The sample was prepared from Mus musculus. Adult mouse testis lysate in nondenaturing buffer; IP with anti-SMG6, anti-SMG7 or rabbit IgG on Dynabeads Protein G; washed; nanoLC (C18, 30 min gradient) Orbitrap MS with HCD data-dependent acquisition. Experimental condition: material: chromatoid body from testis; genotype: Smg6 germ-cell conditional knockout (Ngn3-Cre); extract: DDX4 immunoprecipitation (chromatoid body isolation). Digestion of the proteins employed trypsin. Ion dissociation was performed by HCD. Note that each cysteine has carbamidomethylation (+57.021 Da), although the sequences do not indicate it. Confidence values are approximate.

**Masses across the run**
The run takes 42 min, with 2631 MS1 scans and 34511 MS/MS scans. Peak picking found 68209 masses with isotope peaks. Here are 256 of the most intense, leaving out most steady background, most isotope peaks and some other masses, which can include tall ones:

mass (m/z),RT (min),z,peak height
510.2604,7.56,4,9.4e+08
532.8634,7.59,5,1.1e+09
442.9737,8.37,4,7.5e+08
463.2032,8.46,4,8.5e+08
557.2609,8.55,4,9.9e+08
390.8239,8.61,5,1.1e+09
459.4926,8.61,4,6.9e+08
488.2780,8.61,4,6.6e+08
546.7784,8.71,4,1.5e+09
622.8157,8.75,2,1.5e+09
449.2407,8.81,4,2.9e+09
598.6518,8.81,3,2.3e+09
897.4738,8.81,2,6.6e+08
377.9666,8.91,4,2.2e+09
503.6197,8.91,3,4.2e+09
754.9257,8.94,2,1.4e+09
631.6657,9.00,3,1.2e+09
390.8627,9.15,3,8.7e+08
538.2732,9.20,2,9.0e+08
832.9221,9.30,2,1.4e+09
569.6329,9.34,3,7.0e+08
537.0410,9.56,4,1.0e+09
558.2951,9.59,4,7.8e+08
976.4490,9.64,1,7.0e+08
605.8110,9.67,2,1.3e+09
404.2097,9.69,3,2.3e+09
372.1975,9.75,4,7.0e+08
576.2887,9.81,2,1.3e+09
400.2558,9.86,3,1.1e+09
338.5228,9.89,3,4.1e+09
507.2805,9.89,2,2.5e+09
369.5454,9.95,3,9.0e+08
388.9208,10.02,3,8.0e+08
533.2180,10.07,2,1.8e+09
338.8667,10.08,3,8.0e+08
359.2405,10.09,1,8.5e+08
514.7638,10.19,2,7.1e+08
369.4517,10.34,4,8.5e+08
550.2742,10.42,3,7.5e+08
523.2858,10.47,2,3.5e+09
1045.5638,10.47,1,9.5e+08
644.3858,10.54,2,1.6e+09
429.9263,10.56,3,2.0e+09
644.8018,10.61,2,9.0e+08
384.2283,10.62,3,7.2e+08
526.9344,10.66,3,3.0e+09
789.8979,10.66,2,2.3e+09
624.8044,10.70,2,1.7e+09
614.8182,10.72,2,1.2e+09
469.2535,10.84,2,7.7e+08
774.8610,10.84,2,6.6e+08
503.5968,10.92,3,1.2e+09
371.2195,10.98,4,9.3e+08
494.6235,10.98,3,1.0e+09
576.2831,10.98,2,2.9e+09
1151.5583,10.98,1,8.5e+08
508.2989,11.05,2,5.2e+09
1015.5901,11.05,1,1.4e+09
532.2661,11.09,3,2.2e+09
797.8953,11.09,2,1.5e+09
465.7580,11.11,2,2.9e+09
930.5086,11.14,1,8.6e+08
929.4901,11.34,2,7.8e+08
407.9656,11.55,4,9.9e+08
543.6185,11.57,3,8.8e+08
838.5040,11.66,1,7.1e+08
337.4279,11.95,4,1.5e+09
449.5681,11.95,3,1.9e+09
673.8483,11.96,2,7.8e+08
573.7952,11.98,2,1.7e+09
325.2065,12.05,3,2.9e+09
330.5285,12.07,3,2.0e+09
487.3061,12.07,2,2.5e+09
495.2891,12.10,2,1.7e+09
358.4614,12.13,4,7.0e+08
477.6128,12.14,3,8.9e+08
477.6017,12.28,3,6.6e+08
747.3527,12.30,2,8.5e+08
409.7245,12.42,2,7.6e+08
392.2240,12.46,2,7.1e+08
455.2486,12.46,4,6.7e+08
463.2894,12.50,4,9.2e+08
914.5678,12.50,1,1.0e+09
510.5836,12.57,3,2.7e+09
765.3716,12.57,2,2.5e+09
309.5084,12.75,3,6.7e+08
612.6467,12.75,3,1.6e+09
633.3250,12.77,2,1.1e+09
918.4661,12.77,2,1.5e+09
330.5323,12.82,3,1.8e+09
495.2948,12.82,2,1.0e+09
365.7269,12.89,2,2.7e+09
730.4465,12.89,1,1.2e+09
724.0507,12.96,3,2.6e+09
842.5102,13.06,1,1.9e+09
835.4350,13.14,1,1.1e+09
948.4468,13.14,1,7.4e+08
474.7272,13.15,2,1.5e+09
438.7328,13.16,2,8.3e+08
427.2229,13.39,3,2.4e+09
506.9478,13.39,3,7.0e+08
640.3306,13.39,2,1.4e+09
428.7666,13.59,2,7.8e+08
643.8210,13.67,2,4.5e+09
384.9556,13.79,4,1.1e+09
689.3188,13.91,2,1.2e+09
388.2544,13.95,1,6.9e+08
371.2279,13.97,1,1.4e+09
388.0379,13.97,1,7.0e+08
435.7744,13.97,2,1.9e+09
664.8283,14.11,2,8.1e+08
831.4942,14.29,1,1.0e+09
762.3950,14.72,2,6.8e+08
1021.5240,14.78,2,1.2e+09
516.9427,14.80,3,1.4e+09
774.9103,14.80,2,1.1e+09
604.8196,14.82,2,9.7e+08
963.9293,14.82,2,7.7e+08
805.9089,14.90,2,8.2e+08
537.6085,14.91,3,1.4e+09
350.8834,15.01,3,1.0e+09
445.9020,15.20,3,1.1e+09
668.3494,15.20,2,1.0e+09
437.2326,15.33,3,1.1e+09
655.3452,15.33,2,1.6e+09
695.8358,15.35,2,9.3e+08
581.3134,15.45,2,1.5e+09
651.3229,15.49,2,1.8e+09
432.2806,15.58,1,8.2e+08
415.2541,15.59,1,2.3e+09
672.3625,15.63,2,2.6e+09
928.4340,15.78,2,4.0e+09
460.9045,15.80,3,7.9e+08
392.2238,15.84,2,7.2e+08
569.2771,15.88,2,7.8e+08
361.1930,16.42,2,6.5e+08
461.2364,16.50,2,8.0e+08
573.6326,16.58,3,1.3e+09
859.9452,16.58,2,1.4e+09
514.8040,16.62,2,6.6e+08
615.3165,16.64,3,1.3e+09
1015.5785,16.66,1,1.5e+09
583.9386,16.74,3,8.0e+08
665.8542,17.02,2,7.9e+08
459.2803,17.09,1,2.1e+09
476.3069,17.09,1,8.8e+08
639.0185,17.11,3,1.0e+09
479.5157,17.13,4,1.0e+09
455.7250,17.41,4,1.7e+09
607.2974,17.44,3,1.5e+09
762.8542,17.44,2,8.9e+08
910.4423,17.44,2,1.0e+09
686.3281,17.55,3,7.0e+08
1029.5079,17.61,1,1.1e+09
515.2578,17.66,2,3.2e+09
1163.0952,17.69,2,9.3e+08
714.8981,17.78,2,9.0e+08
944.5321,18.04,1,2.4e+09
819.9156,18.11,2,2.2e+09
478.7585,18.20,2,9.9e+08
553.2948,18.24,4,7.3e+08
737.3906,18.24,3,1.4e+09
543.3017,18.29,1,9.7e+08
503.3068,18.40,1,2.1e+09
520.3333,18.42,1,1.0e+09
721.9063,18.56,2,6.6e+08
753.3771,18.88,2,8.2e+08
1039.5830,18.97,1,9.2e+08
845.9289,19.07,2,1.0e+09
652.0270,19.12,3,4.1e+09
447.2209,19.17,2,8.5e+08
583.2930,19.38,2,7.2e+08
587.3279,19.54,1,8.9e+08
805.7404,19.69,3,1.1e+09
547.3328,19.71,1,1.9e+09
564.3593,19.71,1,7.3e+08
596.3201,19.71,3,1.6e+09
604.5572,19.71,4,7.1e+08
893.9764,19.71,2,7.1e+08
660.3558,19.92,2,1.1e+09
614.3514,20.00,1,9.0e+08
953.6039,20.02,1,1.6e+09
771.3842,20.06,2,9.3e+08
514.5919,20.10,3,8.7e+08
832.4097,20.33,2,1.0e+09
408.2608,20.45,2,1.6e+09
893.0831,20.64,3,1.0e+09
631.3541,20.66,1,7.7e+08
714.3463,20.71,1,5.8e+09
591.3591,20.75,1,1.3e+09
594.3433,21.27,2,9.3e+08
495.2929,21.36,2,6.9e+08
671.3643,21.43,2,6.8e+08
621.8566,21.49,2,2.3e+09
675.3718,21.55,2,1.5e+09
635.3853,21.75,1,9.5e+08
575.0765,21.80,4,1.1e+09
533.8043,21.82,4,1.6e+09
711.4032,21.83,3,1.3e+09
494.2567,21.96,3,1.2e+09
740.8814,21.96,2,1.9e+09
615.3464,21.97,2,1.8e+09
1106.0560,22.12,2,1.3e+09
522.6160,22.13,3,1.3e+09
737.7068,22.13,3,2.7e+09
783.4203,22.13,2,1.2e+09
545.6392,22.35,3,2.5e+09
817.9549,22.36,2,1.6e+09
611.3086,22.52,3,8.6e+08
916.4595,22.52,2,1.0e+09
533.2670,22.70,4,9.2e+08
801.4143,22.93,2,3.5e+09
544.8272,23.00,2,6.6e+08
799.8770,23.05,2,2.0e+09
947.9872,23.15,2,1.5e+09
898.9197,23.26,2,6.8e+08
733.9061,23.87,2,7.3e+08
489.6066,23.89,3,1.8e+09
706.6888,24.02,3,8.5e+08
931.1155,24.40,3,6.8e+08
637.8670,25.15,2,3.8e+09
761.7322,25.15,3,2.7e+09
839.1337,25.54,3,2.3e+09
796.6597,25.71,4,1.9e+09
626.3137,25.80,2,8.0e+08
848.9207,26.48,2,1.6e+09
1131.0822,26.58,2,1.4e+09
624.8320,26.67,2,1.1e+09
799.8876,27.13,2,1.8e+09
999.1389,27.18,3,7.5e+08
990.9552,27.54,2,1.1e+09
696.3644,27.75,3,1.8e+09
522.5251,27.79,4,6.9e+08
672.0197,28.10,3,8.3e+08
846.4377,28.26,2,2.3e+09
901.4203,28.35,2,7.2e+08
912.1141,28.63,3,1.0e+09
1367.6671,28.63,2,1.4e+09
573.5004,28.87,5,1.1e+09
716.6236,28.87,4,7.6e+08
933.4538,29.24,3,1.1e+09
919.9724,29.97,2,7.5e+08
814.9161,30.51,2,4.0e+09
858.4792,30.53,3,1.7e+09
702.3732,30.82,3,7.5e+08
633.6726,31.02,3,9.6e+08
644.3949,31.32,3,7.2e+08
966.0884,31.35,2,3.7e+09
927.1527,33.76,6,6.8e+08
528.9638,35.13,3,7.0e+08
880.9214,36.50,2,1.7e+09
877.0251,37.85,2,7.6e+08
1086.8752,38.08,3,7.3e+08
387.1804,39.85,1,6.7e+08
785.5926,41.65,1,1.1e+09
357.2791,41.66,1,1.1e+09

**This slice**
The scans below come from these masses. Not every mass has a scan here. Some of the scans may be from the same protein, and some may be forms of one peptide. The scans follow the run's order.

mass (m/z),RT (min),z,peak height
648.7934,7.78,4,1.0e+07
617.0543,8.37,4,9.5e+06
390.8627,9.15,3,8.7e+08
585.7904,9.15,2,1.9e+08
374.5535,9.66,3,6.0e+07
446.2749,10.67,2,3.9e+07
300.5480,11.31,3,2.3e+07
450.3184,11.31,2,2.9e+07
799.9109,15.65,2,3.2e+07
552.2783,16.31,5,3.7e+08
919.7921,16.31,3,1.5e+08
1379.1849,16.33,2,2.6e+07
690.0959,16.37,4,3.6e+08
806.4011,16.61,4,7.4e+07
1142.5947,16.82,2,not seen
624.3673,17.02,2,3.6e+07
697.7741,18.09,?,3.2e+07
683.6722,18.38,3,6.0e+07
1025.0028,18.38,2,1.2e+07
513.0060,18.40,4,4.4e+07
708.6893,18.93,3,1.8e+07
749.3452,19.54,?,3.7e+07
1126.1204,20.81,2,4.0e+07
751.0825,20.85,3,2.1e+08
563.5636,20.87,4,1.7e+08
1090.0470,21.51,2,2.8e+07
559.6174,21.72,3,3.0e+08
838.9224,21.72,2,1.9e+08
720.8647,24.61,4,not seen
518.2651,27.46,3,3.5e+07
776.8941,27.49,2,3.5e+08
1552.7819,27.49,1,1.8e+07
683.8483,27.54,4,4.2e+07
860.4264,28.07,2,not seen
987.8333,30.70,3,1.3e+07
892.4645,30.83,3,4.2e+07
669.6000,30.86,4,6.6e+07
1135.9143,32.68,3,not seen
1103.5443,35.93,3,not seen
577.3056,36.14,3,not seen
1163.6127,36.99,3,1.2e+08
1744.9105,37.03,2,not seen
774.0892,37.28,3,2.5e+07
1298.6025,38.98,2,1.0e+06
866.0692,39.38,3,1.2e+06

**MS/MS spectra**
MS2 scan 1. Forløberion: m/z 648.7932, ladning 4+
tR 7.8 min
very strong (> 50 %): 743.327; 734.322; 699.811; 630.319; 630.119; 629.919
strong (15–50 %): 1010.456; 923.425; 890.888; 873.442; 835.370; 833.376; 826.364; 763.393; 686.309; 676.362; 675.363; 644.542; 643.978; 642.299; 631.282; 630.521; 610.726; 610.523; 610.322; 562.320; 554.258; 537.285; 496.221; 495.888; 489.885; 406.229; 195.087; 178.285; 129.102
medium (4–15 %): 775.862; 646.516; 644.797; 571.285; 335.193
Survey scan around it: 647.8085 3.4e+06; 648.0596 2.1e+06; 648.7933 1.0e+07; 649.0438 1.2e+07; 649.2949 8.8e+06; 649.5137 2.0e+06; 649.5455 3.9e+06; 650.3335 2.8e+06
First choice: HGPSSSHIHNTGADSPSCSNGVASTK
ID confidence: 0.90
Source protein: Ran-binding protein 10 (Ranbp10, Q6VN19)
Fragment annotation:
y1-H2O	129.102
b2	195.087
y3	335.193
y4	406.229
b15+++	495.888
b15+++ 13C	496.221
y11++	554.258
y6	562.320
b13++	642.299
precursor-NH3++++	644.542
precursor-NH3++++ 13C	644.797
y7	676.362
b14++	699.811
b15-H2O++	734.322
b15++	743.327
y8	763.393
b17-H2O++	826.364
b17++	835.370
y9	923.425
y10	1010.456

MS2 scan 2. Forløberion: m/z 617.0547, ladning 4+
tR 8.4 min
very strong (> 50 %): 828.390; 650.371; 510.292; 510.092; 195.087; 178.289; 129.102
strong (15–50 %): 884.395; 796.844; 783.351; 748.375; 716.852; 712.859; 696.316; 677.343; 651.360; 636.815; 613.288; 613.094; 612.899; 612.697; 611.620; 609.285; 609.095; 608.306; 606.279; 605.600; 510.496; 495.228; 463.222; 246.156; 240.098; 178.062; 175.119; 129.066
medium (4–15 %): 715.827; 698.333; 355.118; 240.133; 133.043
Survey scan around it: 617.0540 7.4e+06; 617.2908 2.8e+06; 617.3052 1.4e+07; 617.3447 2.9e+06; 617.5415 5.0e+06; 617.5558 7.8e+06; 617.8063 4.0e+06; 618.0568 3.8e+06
First choice: QPTNAAKKPAAESVGMTSSNSSSSK
ID confidence: 0.60
Lower-ranked matches: something unlisted - 0.40
Source protein: Serine/threonine-protein kinase 33 (Stk33, Q924X7), if the peptide is right
Fragment annotation:
y1-H2O	129.102
b5-NH3	495.228
y6	609.285
y7	696.316
y8	783.351
y9	884.395

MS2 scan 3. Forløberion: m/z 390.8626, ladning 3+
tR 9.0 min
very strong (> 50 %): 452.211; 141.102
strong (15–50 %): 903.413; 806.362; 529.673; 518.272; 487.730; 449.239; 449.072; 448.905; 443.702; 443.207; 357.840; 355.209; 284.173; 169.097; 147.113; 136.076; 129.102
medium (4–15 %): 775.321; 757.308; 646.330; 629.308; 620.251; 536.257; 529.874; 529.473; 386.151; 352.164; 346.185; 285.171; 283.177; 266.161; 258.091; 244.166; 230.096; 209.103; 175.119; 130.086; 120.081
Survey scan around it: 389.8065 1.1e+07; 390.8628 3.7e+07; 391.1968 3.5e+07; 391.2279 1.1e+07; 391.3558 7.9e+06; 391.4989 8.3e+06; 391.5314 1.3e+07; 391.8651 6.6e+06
First choice: VPAPCQYAHK
ID confidence: 0.99
Source protein: Piwi-like protein 1 (Piwil1, Q9JMB7) (or a close relative)
Fragment annotation:
y1-H2O	129.102
y1-NH3	130.086
imm Y	136.076
int. PA-CO	141.102
y1	147.113
int. PA	169.097
int. AH	209.103
int. PC-CO	230.096
int. PC	258.091
y2-H2O	266.161
y2	284.173
y3	355.209
y9+++	357.840
int. PCQ	386.151
y7-NH3++	443.702
y7++	452.211
y8++	487.730
y4	518.272
y9++	536.257
int. PCQYA	620.251
y5-NH3	629.308
y5	646.330
int. PCQYAH	757.308
y6	806.362
y7	903.413

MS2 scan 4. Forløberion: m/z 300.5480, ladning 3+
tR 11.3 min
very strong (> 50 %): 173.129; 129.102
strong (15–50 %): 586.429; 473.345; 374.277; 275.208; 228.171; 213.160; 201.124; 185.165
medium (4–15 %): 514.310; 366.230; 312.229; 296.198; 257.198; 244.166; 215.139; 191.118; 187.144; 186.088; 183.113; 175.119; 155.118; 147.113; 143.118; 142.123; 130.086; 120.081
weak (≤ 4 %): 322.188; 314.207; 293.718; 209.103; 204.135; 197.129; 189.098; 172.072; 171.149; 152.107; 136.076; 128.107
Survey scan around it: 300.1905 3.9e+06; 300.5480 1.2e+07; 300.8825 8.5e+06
First choice: LTVIVVKK
ID confidence: 0.99
Source protein: Piwi-like protein 1 (Piwil1, Q9JMB7)
Fragment annotation:
y1-H2O	129.102
y1-NH3	130.086
y1	147.113
a2	187.144
b2-H2O	197.129
b2	215.139
y2-H2O	257.198
y2	275.208
y5++	293.718
b3-H2O	296.198
int. VIV	312.229
b3	314.207
y3	374.277
y4	473.345
y5	586.429

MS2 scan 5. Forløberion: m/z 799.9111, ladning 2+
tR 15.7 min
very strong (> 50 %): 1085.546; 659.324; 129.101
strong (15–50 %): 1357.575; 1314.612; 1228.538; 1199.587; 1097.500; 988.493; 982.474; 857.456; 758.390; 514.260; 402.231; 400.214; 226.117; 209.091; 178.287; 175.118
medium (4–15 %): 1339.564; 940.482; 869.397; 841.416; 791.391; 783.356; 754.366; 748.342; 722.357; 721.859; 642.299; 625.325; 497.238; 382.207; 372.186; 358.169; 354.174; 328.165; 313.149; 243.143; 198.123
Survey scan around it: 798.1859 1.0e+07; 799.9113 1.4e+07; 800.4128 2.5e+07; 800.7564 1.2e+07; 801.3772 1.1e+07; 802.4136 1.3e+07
First choice: GVKDNPMVVPLCNR
ID confidence: 0.99
Source protein: Valine--tRNA ligase (Vars1, Q9Z1Q9)
Fragment annotation:
a2	129.101
y1	175.118
int. PMV	328.165
int. KDN	358.169
b4-H2O	382.207
b4	400.214
b5	514.260
y5-NH3	642.299
y5	659.324
y12++	721.859
y12++ 13C	722.357
y6	758.390
precursor-NH3++	791.391
b8	841.416
y7	857.456
b9	940.482
y8	988.493
y9	1085.546
y10	1199.587
y11	1314.612

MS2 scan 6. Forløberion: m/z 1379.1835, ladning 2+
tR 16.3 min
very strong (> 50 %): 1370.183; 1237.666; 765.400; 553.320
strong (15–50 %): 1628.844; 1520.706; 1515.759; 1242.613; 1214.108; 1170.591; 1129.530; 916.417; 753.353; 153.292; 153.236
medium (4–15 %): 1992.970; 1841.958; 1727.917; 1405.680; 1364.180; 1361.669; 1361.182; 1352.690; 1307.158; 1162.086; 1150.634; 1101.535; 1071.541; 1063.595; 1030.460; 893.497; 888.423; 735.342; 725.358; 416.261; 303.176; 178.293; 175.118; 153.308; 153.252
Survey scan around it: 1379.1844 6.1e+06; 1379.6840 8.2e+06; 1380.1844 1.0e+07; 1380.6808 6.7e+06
First choice: SGSVSPTHYNVIYDSSGLKPDHIQR
ID confidence: 0.99
Source protein: Piwi-like protein 1 (Piwil1, Q9JMB7)
Fragment annotation:
y1	175.118
y2	303.176
y3	416.261
y4	553.320
a8	725.358
b8-H2O	735.342
b8	753.353
y6	765.400
a9	888.423
y7	893.497
b9	916.417
b10	1030.460
y9	1063.595
y18++	1071.541
a11	1101.535
b11	1129.530
y10	1150.634
y20-NH3++	1162.086
y20++	1170.591
y21++	1214.108
y11	1237.666
b12	1242.613
y23++	1307.158
y12	1352.690
precursor-H2O++	1370.183
b13	1405.680
y13	1515.759
b14	1520.706
y14	1628.844
y15	1727.917
y16	1841.958
b19	1992.970

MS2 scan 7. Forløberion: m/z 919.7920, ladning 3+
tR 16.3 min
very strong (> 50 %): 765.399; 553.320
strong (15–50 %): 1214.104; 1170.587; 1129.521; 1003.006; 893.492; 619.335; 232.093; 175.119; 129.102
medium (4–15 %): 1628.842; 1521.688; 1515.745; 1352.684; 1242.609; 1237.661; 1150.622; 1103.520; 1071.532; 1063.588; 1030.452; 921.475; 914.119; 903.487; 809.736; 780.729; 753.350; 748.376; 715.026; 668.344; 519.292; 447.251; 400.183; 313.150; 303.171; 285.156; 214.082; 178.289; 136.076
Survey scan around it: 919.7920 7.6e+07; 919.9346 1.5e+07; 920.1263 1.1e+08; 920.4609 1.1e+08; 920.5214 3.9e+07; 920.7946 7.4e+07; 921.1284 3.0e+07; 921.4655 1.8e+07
The same neutral mass as scan 6, at another charge and at about the same time. Shared peaks include that scan's y10, y11, y12, y13, y14, y18++, y20++ and y21++.
First choice: SGSVSPTHYNVIYDSSGLKPDHIQR
ID confidence: 0.99
Source protein: Piwi-like protein 1 (Piwil1, Q9JMB7)
Fragment annotation:
imm Y	136.076
y1	175.119
b3-H2O	214.082
b3	232.093
b4-H2O	313.150
b5-H2O	400.183
y7++	447.251
y4	553.320
y11++	619.335
y5	668.344
y6-NH3	748.376
b8	753.350
y6	765.399
y7	893.492
precursor-NH3+++	914.119
y16++	921.475
y17++	1003.006
b10	1030.452
y9	1063.588
y18++	1071.532
b11	1129.521
y10	1150.622
y20++	1170.587
y21++	1214.104
y11	1237.661
b12	1242.609
y12	1352.684
y13	1515.745
y14	1628.842

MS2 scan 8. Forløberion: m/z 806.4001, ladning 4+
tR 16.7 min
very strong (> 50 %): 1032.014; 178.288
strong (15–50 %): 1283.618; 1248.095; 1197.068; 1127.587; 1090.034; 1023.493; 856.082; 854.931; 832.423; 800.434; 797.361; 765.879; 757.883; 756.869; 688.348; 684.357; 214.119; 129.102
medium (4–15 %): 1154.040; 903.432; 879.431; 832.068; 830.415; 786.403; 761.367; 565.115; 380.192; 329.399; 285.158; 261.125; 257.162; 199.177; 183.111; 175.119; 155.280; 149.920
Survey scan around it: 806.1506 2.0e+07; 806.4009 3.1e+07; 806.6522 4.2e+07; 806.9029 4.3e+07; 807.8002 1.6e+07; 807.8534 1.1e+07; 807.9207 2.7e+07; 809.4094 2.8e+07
First choice: VTTAAAAAATSQDPEQHLTELREPASGTNQR as its M+1 isotope
ID confidence: 0.85
Lower-ranked matches: VTTAAAAAATSQ[Deamidated]DPEQHLTELREPASGTNQR - 0.05
Either deamidation, or the instrument picked a heavier isotope.
Source protein: COP9 signalosome complex subunit 7a (Cops7a, Q9CZ04)
Fragment annotation for the first candidate:
y1	175.119
b2-H2O	183.111
int. AAA	214.119
int. AAAA	285.158
y18+++	688.348
y14++	786.403
y8	830.415
y22+++	832.068
y15++	854.931
y24+++	879.431
y18-NH3++	1023.493
y18++	1032.014
y21++	1197.068

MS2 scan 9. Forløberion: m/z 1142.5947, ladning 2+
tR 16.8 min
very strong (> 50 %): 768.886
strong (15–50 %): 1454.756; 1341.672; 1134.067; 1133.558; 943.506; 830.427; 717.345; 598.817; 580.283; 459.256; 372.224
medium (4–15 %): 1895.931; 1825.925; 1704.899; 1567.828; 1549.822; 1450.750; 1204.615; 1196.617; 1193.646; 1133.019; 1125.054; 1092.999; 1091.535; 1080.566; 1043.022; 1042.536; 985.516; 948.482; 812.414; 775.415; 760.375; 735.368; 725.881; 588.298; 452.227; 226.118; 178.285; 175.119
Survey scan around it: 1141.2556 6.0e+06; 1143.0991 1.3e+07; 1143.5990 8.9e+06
First choice: TVNHQHIIHLEQVFESPQK
ID confidence: 0.99
Source protein: Serine/threonine-protein kinase 33 (Stk33, Q924X7)
Fragment annotation:
int. PQ	226.118
y3	372.224
b4	452.227
y4	459.256
b5	580.283
y5	588.298
b6	717.345
b12++	725.881
y6	735.368
b13++	775.415
b7-H2O	812.414
b7	830.427
b8	943.506
b16-NH3++	948.482
y16++	985.516
y17++	1042.536
b9	1080.566
y9	1091.535
precursor-NH3++	1134.067
b10	1193.646
y10	1204.615
y11	1341.672
b12	1450.750
y12	1454.756
b13	1549.822
y13	1567.828
y14	1704.899
b15	1825.925
b16-NH3	1895.931

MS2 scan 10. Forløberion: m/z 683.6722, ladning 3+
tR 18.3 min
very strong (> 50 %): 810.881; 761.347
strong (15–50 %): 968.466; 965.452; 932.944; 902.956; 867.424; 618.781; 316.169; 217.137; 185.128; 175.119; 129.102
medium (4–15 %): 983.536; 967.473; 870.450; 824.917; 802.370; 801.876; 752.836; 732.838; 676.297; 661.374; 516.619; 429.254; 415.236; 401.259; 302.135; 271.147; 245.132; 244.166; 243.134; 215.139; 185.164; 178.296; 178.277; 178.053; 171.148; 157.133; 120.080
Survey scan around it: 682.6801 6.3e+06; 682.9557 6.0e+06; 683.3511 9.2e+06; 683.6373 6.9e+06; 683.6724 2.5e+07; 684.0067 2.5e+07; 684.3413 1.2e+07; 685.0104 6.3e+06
First choice: LAMIVGIDCYHDTTAGRR
ID confidence: 0.99
Source protein: Piwi-like protein 1 (Piwil1, Q9JMB7)
Fragment annotation:
a2	157.133
y1	175.119
b2	185.128
int. MI-CO	217.137
int. MI	245.132
b3	316.169
a4	401.259
int. AMIV	415.236
b4	429.254
y10++	618.781
y6	661.374
y11++	676.297
y12++	732.838
y13-NH3++	752.836
y13++	761.347
y14-H2O++	801.876
y14-NH3++	802.370
y14++	810.881
y15++	867.424
y16++	932.944
y17++	968.466

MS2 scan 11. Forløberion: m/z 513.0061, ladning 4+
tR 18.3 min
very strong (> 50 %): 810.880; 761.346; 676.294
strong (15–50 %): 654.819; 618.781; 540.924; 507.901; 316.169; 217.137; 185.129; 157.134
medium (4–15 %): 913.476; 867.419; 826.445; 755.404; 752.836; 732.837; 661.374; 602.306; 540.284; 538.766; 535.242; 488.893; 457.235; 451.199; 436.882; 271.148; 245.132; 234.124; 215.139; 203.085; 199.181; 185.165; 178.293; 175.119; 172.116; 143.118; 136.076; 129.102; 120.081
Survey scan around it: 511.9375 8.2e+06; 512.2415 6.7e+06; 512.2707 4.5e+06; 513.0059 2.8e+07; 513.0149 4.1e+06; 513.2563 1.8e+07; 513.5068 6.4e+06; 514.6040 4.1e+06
Same neutral mass as scan 10, in a different charge state and at about the same time. Shared peaks include scan 10's y1, y6, y10++, y11++, y12++, y13++, y14++ and y15++.
First choice: LAMIVGIDCYHDTTAGRR
ID confidence: 0.99
Source protein: Piwi-like protein 1 (Piwil1, Q9JMB7)
Fragment annotation:
imm Y	136.076
a2	157.134
y1	175.119
b2	185.129
int. AM	203.085
int. MI-CO	217.137
int. MI	245.132
b3	316.169
y11+++	451.199
y8++	457.235
y12+++	488.893
y13+++	507.901
y9++	538.766
y14+++	540.924
y10++	618.781
y6	661.374
y11++	676.294
y12++	732.837
y13-NH3++	752.836
y13++	761.346
y14++	810.880
y15++	867.419

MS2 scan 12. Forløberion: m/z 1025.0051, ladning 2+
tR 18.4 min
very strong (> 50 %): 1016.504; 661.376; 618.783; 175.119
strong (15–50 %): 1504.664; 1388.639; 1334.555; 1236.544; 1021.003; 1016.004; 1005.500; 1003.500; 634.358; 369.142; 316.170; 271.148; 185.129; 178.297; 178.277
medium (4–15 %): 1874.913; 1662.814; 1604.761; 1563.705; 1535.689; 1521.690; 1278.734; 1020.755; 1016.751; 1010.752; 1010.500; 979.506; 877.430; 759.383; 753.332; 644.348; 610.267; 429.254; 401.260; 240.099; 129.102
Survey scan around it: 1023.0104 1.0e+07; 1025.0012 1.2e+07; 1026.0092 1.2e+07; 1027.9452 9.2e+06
The same neutral mass as scan 11, in a different charge state and at about the same time. Shared peaks include that scan's b2, b3, y1, y6 and y10++.
First choice: LAMIVGIDCYHDTTAGRR
ID confidence: 0.90
Source protein: Piwi-like protein 1 (Piwil1, Q9JMB7)
Fragment annotation:
y1	175.119
b2	185.129
b3	316.170
a4	401.260
b4	429.254
y10-NH3++	610.267
y10++	618.783
y6-NH3	644.348
y6	661.376
y7-NH3	759.383
precursor-H2O++	1016.004
precursor-H2O++ 13C	1016.504
y11-NH3	1334.555
b12	1388.639
y13-NH3	1504.664
y13	1521.690

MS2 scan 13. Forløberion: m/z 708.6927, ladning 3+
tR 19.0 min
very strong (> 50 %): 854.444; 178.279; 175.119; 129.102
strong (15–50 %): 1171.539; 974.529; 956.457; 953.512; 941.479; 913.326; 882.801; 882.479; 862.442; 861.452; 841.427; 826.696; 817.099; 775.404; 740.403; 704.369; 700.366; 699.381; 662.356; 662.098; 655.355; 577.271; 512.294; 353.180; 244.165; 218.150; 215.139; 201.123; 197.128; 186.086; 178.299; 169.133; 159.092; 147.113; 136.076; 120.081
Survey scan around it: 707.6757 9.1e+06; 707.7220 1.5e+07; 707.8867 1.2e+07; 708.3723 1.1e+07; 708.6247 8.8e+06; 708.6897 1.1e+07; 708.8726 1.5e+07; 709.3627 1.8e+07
First choice: AAVRQEWDNTVNDLTVHR
ID confidence: 0.90
Source protein: Spindle and centriole-associated protein 1 (Spice1, Q8C804)
Fragment annotation:
imm W	159.092
y1	175.119
y4	512.294
b10-H2O++	577.271
b6	655.355
y6	740.403
b7	841.427
y7	854.444
y8	953.512
b8	956.457
b10	1171.539

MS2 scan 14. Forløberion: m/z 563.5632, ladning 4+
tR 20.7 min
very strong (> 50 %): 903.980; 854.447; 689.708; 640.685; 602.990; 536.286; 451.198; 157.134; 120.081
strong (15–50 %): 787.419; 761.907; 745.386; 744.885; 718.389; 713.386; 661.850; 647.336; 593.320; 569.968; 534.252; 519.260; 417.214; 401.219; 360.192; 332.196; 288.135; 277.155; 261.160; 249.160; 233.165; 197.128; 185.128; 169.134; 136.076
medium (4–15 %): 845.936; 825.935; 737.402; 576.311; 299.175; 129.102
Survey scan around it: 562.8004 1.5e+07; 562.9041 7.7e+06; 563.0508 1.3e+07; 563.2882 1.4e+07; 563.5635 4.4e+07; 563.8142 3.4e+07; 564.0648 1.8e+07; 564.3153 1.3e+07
First choice: LAFLVGQSIHREPNLSLSNR
ID confidence: 0.99
Source protein: Piwi-like protein 1 (Piwil1, Q9JMB7)
Fragment annotation:
imm F	120.081
a2	157.134
b2	185.128
int. FL-CO	233.165
int. FL	261.160
b3	332.196
y15+++	569.968
y5	576.311
y10++	593.320
y16+++	602.990
y17+++	640.685
y11++	661.850
y18+++	689.708
y19+++	713.386
y12++	718.389
y13++	761.907
y14++	825.935
y15-NH3++	845.936
y15++	854.447
y16++	903.980

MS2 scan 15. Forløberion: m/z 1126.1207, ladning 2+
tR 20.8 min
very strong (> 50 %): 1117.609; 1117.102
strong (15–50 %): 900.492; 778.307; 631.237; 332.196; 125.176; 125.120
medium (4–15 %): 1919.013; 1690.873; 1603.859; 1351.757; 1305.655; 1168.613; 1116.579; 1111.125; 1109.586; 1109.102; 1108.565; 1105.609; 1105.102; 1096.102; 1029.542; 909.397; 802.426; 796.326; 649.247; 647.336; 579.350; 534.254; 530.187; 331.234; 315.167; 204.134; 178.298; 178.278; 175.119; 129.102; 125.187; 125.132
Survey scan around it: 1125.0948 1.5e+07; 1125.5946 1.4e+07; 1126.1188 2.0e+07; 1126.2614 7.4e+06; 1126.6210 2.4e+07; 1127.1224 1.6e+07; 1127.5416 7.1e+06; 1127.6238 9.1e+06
First choice: LAFLVGQSIHREPNLSLSNR
ID confidence: 0.60
Lower-ranked matches: something unlisted - 0.40
Source protein: Piwi-like protein 1 (Piwil1, Q9JMB7), if the peptide is right
Fragment annotation:
y1	175.119
int. NLS	315.167
b3	332.196
y8	900.492
y9	1029.542
precursor-H2O++	1117.102
precursor-NH3++	1117.609
y10-NH3	1168.613
y11-NH3	1305.655
b12	1351.757
y15-NH3	1690.873

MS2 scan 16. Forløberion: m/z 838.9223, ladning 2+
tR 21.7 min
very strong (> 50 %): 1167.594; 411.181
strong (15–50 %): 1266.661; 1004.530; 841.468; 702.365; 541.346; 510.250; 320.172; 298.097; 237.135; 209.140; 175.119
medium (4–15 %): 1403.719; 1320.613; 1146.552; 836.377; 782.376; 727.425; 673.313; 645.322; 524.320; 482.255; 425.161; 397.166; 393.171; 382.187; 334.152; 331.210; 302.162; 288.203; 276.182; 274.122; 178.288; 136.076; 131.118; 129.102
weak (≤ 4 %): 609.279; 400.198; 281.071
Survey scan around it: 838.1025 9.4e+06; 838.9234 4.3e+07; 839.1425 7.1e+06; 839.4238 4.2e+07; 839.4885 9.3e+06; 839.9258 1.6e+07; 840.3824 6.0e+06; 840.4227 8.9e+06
First choice: LCHVYYNWPGVIR
ID confidence: 0.99
Source protein: Piwi-like protein 1 (Piwil1, Q9JMB7)
Fragment annotation:
imm Y	136.076
y1	175.119
int. HV-CO	209.140
int. HV	237.135
b2	274.122
y2	288.203
int. CH	298.097
b3-H2O	393.171
int. CHV	397.166
int. HVY	400.198
b3	411.181
a4	482.255
b4	510.250
y5-NH3	524.320
y5	541.346
a5	645.322
b5	673.313
y11++	702.365
y6	727.425
y12++	782.376
b6	836.377
y7	841.468
y8	1004.530
y9	1167.594
y10	1266.661
y11	1403.719

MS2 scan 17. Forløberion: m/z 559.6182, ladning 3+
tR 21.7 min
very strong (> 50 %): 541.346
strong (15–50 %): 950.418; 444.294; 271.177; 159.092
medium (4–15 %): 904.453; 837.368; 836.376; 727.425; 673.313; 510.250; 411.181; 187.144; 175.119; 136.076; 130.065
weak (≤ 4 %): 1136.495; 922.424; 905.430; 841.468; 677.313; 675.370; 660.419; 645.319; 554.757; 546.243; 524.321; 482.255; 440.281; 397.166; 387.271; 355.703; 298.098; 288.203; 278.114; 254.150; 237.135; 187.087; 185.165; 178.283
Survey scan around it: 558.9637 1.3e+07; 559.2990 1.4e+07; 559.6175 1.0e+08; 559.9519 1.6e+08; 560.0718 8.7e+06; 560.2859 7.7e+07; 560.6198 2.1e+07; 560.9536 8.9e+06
The same neutral mass as scan 16, in a different charge state and at about the same time. Recurring here: scan 16's b4, b5, b6, y1, y2, y5, y6 and y7.
First choice: LCHVYYNWPGVIR
ID confidence: 0.99
Source protein: Piwi-like protein 1 (Piwil1, Q9JMB7)
Fragment annotation:
imm Y	136.076
imm W	159.092
y1	175.119
int. HV	237.135
int. PGV	254.150
y5++	271.177
int. YN	278.114
y2	288.203
int. CH	298.098
y6-NH3++	355.703
y3	387.271
int. CHV	397.166
b3	411.181
y4	444.294
a4	482.255
b4	510.250
y5-NH3	524.321
y5	541.346
a5	645.319
b5	673.313
y6	727.425
b6	836.376
y7	841.468
a7	922.424
b7	950.418
b8	1136.495

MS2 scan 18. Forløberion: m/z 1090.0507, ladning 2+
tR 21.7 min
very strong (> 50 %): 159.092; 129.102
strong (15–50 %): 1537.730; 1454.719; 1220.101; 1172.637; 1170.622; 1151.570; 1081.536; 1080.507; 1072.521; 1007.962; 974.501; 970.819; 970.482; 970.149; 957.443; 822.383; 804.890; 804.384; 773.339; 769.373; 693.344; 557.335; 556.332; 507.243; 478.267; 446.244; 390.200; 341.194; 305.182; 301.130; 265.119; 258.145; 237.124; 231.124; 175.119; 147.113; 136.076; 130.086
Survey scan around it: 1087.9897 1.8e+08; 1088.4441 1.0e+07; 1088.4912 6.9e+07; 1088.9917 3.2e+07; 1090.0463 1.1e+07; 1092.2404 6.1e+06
First choice: KGELRFENPVWESVSDSAK as its M+1 isotope
ID confidence: 0.90
Source protein: Serine/threonine-protein kinase 33 (Stk33, Q924X7)
Fragment annotation:
y1-H2O	129.102
y1-NH3	130.086
y1	147.113
imm W	159.092
y3	305.182
y5	507.243
y7	693.344
y8-H2O	804.384
y8	822.383
b8	974.501
b10	1170.622

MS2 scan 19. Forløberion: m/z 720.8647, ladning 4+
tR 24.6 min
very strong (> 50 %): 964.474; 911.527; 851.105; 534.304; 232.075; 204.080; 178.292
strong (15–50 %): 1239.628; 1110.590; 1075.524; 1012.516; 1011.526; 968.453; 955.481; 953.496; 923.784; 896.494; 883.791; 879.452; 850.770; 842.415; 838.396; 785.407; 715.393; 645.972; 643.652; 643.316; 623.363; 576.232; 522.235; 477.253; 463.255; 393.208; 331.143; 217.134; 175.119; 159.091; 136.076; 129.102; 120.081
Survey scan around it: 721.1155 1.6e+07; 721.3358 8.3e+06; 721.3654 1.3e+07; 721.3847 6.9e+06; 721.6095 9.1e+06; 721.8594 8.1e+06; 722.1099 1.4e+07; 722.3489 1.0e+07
First choice: CAVGLRQPAPFSDEIEVDFSKPYVR
ID confidence: 0.90
Source protein: Choline-phosphate cytidylyltransferase A (Pcyt1a, P49586)
Fragment annotation:
imm F	120.081
imm Y	136.076
y1	175.119
a2	204.080
b2	232.075
b3	331.143
b7++	393.208
b9++	477.253
y4	534.304
int. PFSDE	576.232
y16+++	643.316
y16+++ 13C	643.652
b7	785.407
y14++	842.415
y22+++	850.770
y22+++ 13C	851.105
y23+++	883.791
y7	896.494
b9	953.496
y16++	964.474
y8	1011.526
y9	1110.590
y10	1239.628

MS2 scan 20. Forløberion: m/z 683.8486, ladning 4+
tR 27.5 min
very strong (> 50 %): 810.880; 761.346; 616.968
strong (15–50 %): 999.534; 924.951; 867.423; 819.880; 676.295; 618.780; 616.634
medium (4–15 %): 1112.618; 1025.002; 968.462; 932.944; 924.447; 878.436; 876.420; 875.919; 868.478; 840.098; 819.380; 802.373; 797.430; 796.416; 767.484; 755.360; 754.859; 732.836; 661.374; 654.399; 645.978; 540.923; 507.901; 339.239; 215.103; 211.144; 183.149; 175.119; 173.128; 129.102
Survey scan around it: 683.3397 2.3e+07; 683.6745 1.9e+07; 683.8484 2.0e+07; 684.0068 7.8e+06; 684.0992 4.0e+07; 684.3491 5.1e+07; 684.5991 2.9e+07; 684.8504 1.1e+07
Relative to scan 12, this peptide measures about 683.37 Da heavier. The peaks in common include scan 12's y1, y6 and y10++. Moved by the same mass: that scan's b3 to 999.534 (b9 here), b4 to 1112.618 (b10 here).
First choice: VDMPLKLAMIVGIDCYHDTTAGRR
ID confidence: 0.99
Source protein: Piwi-like protein 1 (Piwil1, Q9JMB7)
Fragment annotation:
y1	175.119
int. PL-CO	183.149
int. PL	211.144
b2	215.103
int. PLK	339.239
y13+++	507.901
y14+++	540.923
y10++	618.780
y17+++	645.978
int. PLKLAM	654.399
y6	661.374
y11++	676.295
y12++	732.836
y13++	761.346
y21+++	796.416
y14-NH3++	802.373
y14++	810.880
y22+++	840.098
y15++	867.423
y23+++	878.436
y16++	932.944
y17++	968.462
b9	999.534
y18++	1025.002
b10	1112.618

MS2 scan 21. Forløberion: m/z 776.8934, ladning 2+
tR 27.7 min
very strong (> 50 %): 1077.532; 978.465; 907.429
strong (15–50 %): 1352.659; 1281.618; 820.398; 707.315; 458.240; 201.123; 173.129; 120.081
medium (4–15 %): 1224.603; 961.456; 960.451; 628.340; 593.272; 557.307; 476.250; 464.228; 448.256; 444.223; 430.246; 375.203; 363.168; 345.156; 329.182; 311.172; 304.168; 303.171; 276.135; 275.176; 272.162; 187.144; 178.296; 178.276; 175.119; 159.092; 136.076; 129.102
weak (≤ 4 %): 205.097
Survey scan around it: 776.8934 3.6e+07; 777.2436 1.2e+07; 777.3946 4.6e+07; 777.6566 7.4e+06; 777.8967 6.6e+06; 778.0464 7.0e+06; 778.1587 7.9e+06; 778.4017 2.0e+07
First choice: SIAGFVASINEGMTR
ID confidence: 0.99
Source protein: Piwi-like protein 1 (Piwil1, Q9JMB7)
Fragment annotation:
imm F	120.081
a2	173.129
y1	175.119
b2	201.123
int. GF	205.097
b3	272.162
int. AGF	276.135
int. GFV	304.168
b4-H2O	311.172
b4	329.182
int. AGFV	375.203
a5	448.256
b5-H2O	458.240
y4	464.228
b5	476.250
b6-H2O	557.307
y5	593.272
b7-H2O	628.340
y6	707.315
y7	820.398
y8	907.429
y9-H2O	960.451
y9	978.465
y10	1077.532
y11	1224.603
y12	1281.618
y13	1352.659

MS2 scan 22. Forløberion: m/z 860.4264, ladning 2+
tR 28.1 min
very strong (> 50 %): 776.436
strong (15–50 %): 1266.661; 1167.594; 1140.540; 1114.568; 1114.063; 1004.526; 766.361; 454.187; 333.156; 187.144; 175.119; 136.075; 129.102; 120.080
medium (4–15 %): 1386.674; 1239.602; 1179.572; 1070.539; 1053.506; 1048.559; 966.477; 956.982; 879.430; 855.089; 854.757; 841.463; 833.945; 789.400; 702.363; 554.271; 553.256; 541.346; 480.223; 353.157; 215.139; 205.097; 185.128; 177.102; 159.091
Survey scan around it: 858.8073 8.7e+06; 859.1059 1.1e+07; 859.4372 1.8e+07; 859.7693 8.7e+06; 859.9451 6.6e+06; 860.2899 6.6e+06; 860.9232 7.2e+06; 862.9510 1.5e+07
Relative to scan 17, this peptide measures about 43.01 Da heavier. Recurring here: scan 17's y1, y5 and y7. Shifted by that mass: that scan's b3 to 454.187, b4 to 553.256.
First choice: [Carbamyl]-LCHVYYNWPGVIR
ID confidence: 0.85
Lower-ranked matches: something unlisted - 0.15
Source protein: Piwi-like protein 1 (Piwil1, Q9JMB7)
Fragment annotation:
a1	129.102
imm Y	136.075
imm W	159.091
y1	175.119
b3	454.187
y5	541.346
b4	553.256
y11++	702.363
y7	841.463
y8	1004.526
y9	1167.594
y10	1266.661
y11-NH3	1386.674

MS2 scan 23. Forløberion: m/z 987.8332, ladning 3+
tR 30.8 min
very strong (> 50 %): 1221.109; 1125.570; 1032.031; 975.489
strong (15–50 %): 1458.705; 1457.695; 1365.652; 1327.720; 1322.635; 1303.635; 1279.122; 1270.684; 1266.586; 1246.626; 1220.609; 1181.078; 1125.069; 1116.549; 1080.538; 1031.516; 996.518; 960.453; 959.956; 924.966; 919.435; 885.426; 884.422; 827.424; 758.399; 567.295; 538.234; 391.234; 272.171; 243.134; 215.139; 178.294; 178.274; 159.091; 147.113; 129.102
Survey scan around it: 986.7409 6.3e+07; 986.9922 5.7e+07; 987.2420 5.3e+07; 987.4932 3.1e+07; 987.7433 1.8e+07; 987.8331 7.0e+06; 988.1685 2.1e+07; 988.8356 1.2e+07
First choice: ELLDNQWLTGNTLSSARPTNVLEMMK
ID confidence: 0.90
Source protein: Serine/threonine-protein kinase 33 (Stk33, Q924X7)
Fragment annotation:
y1-H2O	129.102
y1	147.113
imm W	159.091
a2	215.139
b2	243.134
y4	538.234
y17++	924.966
y18++	975.489
y19++	1032.031
y20-NH3++	1116.549
y20++	1125.069
y20++ 13C	1125.570
y23++	1303.635
Probably co-isolated: VGSKSEVACLLASSDPLAQISEDKPYAELWMGTHPR, charge 4, m/z 986.49; its peaks: y2 272.171, y5 567.295, b8 758.399, y7 884.422, b10 1031.516, y12 1457.695

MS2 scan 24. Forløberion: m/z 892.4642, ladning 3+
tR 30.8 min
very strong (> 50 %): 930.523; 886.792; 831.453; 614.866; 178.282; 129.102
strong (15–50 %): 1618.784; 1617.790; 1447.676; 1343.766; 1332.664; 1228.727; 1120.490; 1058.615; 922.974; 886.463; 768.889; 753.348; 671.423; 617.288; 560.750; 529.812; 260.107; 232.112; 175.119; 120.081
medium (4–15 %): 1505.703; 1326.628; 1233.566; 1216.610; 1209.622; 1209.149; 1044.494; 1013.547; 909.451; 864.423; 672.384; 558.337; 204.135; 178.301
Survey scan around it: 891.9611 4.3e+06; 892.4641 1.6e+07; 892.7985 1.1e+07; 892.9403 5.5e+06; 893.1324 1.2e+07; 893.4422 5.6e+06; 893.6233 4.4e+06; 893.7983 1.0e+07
First choice: CVFQDRGQELVDGLKVCLQAALR
ID confidence: 0.99
Source protein: Piwi-like protein 1 (Piwil1, Q9JMB7)
Fragment annotation:
imm F	120.081
y1	175.119
a2	232.112
b2	260.107
y9++	529.812
y5	558.337
b9++	560.750
y11++	614.866
b10++	617.288
y6	671.423
y12++	672.384
y7	831.453
b15-H2O++	864.423
precursor-H2O+++	886.463
precursor-NH3+++	886.792
b16++	922.974
y8	930.523
y9	1058.615
b9	1120.490
y11	1228.727
b10	1233.566
y12	1343.766
b12	1447.676
b14	1617.790
b14 13C	1618.784

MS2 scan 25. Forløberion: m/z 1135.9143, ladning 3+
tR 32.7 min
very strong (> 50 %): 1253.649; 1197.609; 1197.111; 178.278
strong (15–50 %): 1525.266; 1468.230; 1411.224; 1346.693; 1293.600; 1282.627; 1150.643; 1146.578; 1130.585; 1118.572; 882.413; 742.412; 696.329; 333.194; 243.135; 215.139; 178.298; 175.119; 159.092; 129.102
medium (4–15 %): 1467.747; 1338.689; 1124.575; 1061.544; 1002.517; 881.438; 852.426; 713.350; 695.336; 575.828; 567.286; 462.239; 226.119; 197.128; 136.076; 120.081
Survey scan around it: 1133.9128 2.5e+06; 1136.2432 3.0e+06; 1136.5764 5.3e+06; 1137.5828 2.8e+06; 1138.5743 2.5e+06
First choice: ELLDNQWLTGNTLSSARPTNVLEMMKEWK as its M+1 isotope
ID confidence: 0.90
Source protein: Serine/threonine-protein kinase 33 (Stk33, Q924X7)
Fragment annotation:
y1-H2O	129.102
imm W	159.092
a2	215.139
b2	243.135
y2	333.194
y3	462.239
b5-H2O	567.286
b6-H2O	695.336
b6-NH3	696.329
b6	713.350
y6	852.426
b7-H2O	881.438
b7-NH3	882.413
y20++	1146.578
y21++	1197.111
y21++ 13C	1197.609
y22++	1253.649
y23++	1346.693
y25++	1467.747
y26++	1525.266

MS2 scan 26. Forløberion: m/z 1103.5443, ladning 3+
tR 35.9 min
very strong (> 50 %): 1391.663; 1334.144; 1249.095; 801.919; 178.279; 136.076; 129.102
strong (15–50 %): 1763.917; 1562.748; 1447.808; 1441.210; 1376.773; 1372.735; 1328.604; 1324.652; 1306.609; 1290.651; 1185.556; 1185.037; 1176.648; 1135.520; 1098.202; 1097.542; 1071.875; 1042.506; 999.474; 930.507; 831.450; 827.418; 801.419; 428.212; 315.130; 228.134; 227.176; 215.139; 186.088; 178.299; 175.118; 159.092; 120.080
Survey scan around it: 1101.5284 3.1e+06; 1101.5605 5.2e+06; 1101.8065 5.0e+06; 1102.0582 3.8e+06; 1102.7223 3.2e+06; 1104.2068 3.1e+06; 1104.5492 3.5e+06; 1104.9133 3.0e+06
First choice: GQELVDGLKVCLQAALRAWSGCNEYMPSR
ID confidence: 0.90
Source protein: Piwi-like protein 1 (Piwil1, Q9JMB7)
Fragment annotation:
imm Y	136.076
imm W	159.092
y1	175.118
b2	186.088
b3	315.130
b4	428.212
precursor-H2O+++	1097.542
y19++	1135.520
y20++	1185.037
y21++	1249.095
y23++	1334.144
y24++	1391.663
y25++	1441.210

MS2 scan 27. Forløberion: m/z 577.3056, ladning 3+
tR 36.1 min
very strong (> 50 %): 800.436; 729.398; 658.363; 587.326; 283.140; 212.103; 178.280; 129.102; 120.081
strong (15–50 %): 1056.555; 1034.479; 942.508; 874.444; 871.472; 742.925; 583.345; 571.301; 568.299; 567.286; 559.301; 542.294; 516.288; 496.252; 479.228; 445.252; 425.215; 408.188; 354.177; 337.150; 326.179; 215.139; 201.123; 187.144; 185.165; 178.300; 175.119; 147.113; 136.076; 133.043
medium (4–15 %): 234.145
First choice: IGLVEALCGFQFTFK
ID confidence: 0.90
Source protein: DnaJ homolog subfamily A member 2 (Dnaja2, Q9QYJ0)
Fragment annotation:
imm F	120.081
y1-H2O	129.102
imm C(cam)	133.043
y1	147.113
y4	542.294
precursor-H2O+++	571.301
b6	583.345
y7	874.444
y8	1034.479

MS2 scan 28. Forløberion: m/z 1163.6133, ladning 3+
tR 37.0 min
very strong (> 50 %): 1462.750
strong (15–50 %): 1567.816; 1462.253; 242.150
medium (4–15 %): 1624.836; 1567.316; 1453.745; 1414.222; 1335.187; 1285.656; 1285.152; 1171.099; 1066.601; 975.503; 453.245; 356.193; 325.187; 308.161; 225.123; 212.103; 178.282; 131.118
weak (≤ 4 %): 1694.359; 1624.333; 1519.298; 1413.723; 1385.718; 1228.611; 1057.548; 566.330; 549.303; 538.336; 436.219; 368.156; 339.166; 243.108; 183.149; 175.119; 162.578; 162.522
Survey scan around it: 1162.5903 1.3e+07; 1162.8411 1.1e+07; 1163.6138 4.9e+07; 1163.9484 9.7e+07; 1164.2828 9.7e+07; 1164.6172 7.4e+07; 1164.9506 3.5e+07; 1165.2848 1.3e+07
First choice: LQNPLPGTVIDVEVTRPEWYDFFIVSQAVR
ID confidence: 0.90
Source protein: Piwi-like protein 1 (Piwil1, Q9JMB7)
Fragment annotation:
y1	175.119
int. NP	212.103
b2-NH3	225.123
b2	242.150
int. QN	243.108
int. NPL	325.187
b3-NH3	339.166
b3	356.193
b4-NH3	436.219
b4	453.245
a5	538.336
b5-NH3	549.303
b5	566.330
y9	1066.601
y19++	1171.099
y20++	1228.611
y21++	1285.152
b22++	1285.656
y24++	1413.723
y24++ 13C	1414.222
y25-NH3++	1453.745
y25++	1462.253
y25++ 13C	1462.750
y27++	1567.316
y27++ 13C	1567.816
y28++	1624.333
y28++ 13C	1624.836

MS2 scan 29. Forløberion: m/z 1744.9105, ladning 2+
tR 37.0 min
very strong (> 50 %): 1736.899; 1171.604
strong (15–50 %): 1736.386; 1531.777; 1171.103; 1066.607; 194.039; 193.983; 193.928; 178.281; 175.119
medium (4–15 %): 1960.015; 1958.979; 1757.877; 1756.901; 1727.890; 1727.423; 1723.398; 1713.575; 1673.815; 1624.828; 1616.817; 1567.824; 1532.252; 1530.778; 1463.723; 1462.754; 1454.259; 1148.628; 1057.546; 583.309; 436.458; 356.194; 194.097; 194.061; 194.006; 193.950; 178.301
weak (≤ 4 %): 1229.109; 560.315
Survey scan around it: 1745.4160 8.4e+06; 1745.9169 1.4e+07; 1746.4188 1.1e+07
The same neutral mass as scan 28, at another charge and at about the same time. The peaks in common include scan 28's b3, y1, y9 and y19++.
First choice: LQNPLPGTVIDVEVTRPEWYDFFIVSQAVR
ID confidence: 0.60
Lower-ranked matches: something unlisted - 0.40
Source protein: Piwi-like protein 1 (Piwil1, Q9JMB7), if the peptide is right
Fragment annotation:
y1	175.119
b3	356.194
y5	560.315
int. PGTVID	583.309
y9	1066.607
b11	1148.628
y19++	1171.103
y19++ 13C	1171.604
y12	1530.778
precursor-NH3++	1736.386
precursor-NH3++ 13C	1736.899

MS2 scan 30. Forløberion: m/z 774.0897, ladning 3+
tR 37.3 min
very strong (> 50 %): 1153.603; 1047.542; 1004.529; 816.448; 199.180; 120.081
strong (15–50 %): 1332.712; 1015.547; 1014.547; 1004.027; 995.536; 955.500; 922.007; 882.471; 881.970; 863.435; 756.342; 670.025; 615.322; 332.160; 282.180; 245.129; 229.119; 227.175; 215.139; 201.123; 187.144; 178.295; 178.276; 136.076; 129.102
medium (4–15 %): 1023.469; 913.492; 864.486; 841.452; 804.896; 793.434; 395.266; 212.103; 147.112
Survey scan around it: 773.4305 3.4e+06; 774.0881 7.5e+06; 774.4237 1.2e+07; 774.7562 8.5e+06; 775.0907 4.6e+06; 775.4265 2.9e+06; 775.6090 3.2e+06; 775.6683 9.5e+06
First choice: LLSPFMPFVTEELFQRLPR
ID confidence: 0.90
Source protein: Valine--tRNA ligase (Vars1, Q9Z1Q9)
Fragment annotation:
imm F	120.081
a2	199.180
b2	227.175
int. SPF	332.160
y13++	816.448
y14++	881.970
y14++ 13C	882.471
y15++	955.500
y16++	1004.027
y16++ 13C	1004.529
b9-H2O	1014.547
b9-H2O 13C	1015.547
y17++	1047.542

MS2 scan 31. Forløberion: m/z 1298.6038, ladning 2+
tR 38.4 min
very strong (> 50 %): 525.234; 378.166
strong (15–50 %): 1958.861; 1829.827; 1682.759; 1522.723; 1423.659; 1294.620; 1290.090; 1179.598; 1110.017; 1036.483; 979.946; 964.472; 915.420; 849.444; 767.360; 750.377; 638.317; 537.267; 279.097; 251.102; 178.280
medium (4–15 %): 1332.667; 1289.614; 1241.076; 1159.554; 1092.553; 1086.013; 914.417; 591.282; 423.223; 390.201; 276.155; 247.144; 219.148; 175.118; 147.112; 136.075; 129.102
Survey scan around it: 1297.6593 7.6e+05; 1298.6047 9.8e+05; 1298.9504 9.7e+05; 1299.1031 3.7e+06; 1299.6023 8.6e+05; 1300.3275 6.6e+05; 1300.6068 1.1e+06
First choice: DYVFIEFCVEDSKDVNVNFEK
ID confidence: 0.99
Source protein: Prostaglandin E synthase 3 (Ptges3, Q9R0Q7)
Fragment annotation:
y1-H2O	129.102
imm Y	136.075
y1	147.112
int. VF-CO	219.148
int. VF	247.144
a2	251.102
y2	276.155
b2	279.097
b3	378.166
int. FIE	390.201
y3	423.223
b4	525.234
y4	537.267
b5	638.317
y6	750.377
b6	767.360
y7	849.444
b7	914.417
y15++	915.420
y8	964.472
y16++	979.946
y17++	1036.483
y9	1092.553
y18++	1110.017
y19++	1159.554
y10	1179.598
y20++	1241.076
precursor-NH3++	1290.090
y11	1294.620
y12	1423.659
y13	1522.723
y14	1682.759
y15	1829.827
y16	1958.861

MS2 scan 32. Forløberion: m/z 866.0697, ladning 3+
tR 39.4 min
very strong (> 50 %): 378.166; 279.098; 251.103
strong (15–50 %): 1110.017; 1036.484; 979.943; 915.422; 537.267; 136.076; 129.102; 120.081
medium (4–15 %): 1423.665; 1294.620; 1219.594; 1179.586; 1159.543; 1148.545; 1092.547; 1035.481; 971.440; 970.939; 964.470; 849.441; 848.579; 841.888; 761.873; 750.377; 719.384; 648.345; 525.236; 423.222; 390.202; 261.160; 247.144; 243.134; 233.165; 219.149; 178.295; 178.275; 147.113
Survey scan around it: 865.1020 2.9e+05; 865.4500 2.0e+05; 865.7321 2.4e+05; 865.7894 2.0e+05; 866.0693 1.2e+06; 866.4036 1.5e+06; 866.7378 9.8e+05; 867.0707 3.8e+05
The same neutral mass as scan 31, at another charge. Shared peaks include that scan's y10, y11, y12, y15++, y16++, y17++, y18++ and y19++.
First choice: DYVFIEFCVEDSKDVNVNFEK
ID confidence: 0.99
Source protein: Prostaglandin E synthase 3 (Ptges3, Q9R0Q7)
Fragment annotation:
imm F	120.081
y1-H2O	129.102
imm Y	136.076
y1	147.113
int. VF-CO	219.149
int. FI-CO	233.165
int. IE	243.134
int. VF	247.144
a2	251.103
int. FI	261.160
b2	279.098
b3	378.166
int. FIE	390.202
y3	423.222
b4	525.236
y4	537.267
y6	750.377
y13++	761.873
y14++	841.888
y7	849.441
y15++	915.422
y8	964.470
y16-H2O++	970.939
y16-NH3++	971.440
y16++	979.943
y17++	1036.484
y18++	1110.017
y19++	1159.543
y10	1179.586
y11	1294.620
y12	1423.665

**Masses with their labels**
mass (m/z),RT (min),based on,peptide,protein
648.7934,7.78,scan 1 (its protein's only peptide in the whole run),HGPSSSHIHNTGADSPSCSNGVASTK,Ranbp10 (rests on one peptide)
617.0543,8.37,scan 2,QPTNAAKKPAAESVGMTSSNSSSSK (uncertain),"Stk33, if the peptide is right"
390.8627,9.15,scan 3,VPAPCQYAHK,Piwil1 (or a close relative)
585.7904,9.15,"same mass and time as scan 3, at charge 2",VPAPCQYAHK,Piwil1 (or a close relative)
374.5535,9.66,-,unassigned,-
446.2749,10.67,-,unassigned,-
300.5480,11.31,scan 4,LTVIVVKK,Piwil1
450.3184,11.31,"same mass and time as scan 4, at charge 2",LTVIVVKK,Piwil1
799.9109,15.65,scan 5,GVKDNPMVVPLCNR,Vars1
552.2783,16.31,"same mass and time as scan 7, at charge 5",SGSVSPTHYNVIYDSSGLKPDHIQR,Piwil1
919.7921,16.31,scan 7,SGSVSPTHYNVIYDSSGLKPDHIQR,Piwil1
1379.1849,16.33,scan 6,SGSVSPTHYNVIYDSSGLKPDHIQR,Piwil1
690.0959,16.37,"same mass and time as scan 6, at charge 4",SGSVSPTHYNVIYDSSGLKPDHIQR,Piwil1
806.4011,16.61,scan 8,VTTAAAAAATSQDPEQHLTELREPASGTNQR as its M+1 isotope,Cops7a
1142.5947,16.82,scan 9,TVNHQHIIHLEQVFESPQK,Stk33
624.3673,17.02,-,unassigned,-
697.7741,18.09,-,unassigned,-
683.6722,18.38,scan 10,LAMIVGIDCYHDTTAGRR,Piwil1
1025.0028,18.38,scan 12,LAMIVGIDCYHDTTAGRR,Piwil1
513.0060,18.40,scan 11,LAMIVGIDCYHDTTAGRR,Piwil1
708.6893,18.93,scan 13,AAVRQEWDNTVNDLTVHR,Spice1
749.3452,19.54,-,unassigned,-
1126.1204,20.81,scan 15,LAFLVGQSIHREPNLSLSNR (uncertain),"Piwil1, if the peptide is right"
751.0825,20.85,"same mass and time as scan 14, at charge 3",LAFLVGQSIHREPNLSLSNR,Piwil1
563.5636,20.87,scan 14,LAFLVGQSIHREPNLSLSNR,Piwil1
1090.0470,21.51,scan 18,KGELRFENPVWESVSDSAK as its M+1 isotope,Stk33
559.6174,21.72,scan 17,LCHVYYNWPGVIR,Piwil1
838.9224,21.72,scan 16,LCHVYYNWPGVIR,Piwil1
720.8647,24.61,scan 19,CAVGLRQPAPFSDEIEVDFSKPYVR,Pcyt1a
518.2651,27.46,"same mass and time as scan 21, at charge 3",SIAGFVASINEGMTR,Piwil1
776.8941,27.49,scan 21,SIAGFVASINEGMTR,Piwil1
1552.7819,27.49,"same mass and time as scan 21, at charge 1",SIAGFVASINEGMTR,Piwil1
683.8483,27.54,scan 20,VDMPLKLAMIVGIDCYHDTTAGRR,Piwil1
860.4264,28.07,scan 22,[Carbamyl]-LCHVYYNWPGVIR,Piwil1
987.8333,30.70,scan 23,ELLDNQWLTGNTLSSARPTNVLEMMK,Stk33
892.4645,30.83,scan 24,CVFQDRGQELVDGLKVCLQAALR,Piwil1
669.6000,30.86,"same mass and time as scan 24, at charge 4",CVFQDRGQELVDGLKVCLQAALR,Piwil1
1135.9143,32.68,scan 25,ELLDNQWLTGNTLSSARPTNVLEMMKEWK as its M+1 isotope,Stk33
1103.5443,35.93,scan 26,GQELVDGLKVCLQAALRAWSGCNEYMPSR,Piwil1
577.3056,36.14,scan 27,IGLVEALCGFQFTFK,Dnaja2
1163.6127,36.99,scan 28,LQNPLPGTVIDVEVTRPEWYDFFIVSQAVR,Piwil1
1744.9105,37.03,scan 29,LQNPLPGTVIDVEVTRPEWYDFFIVSQAVR (uncertain),"Piwil1, if the peptide is right"
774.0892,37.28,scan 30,LLSPFMPFVTEELFQRLPR,Vars1
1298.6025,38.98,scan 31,DYVFIEFCVEDSKDVNVNFEK,Ptges3
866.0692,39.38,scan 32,DYVFIEFCVEDSKDVNVNFEK,Ptges3

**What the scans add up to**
- Scans 3, 4, 6, 7, 10, 11, 12, 14, 16, 17, 20, 21, 22, 24, 26 and 28: 11 peptides of Piwi-like protein 1 (Piwil1, Q9JMB7). These scans cover residues 620-658, 663-697, 736-743, 757-811 and 816-858 of its 862 residues. 1 of the peptides could also come from a close relative. Scans 15 and 29 may belong here too.
- Scans 5 and 30: 2 peptides of Valine--tRNA ligase (Vars1, Q9Z1Q9). These scans cover residues 651-664 and 1058-1076 of its 1263 residues.
- Scans 9, 18, 23 and 25: 4 peptides of Serine/threonine-protein kinase 33 (Stk33, Q924X7). These scans cover residues 164-182, 333-351 and 370-398 of its 491 residues. Scan 2 may belong here too.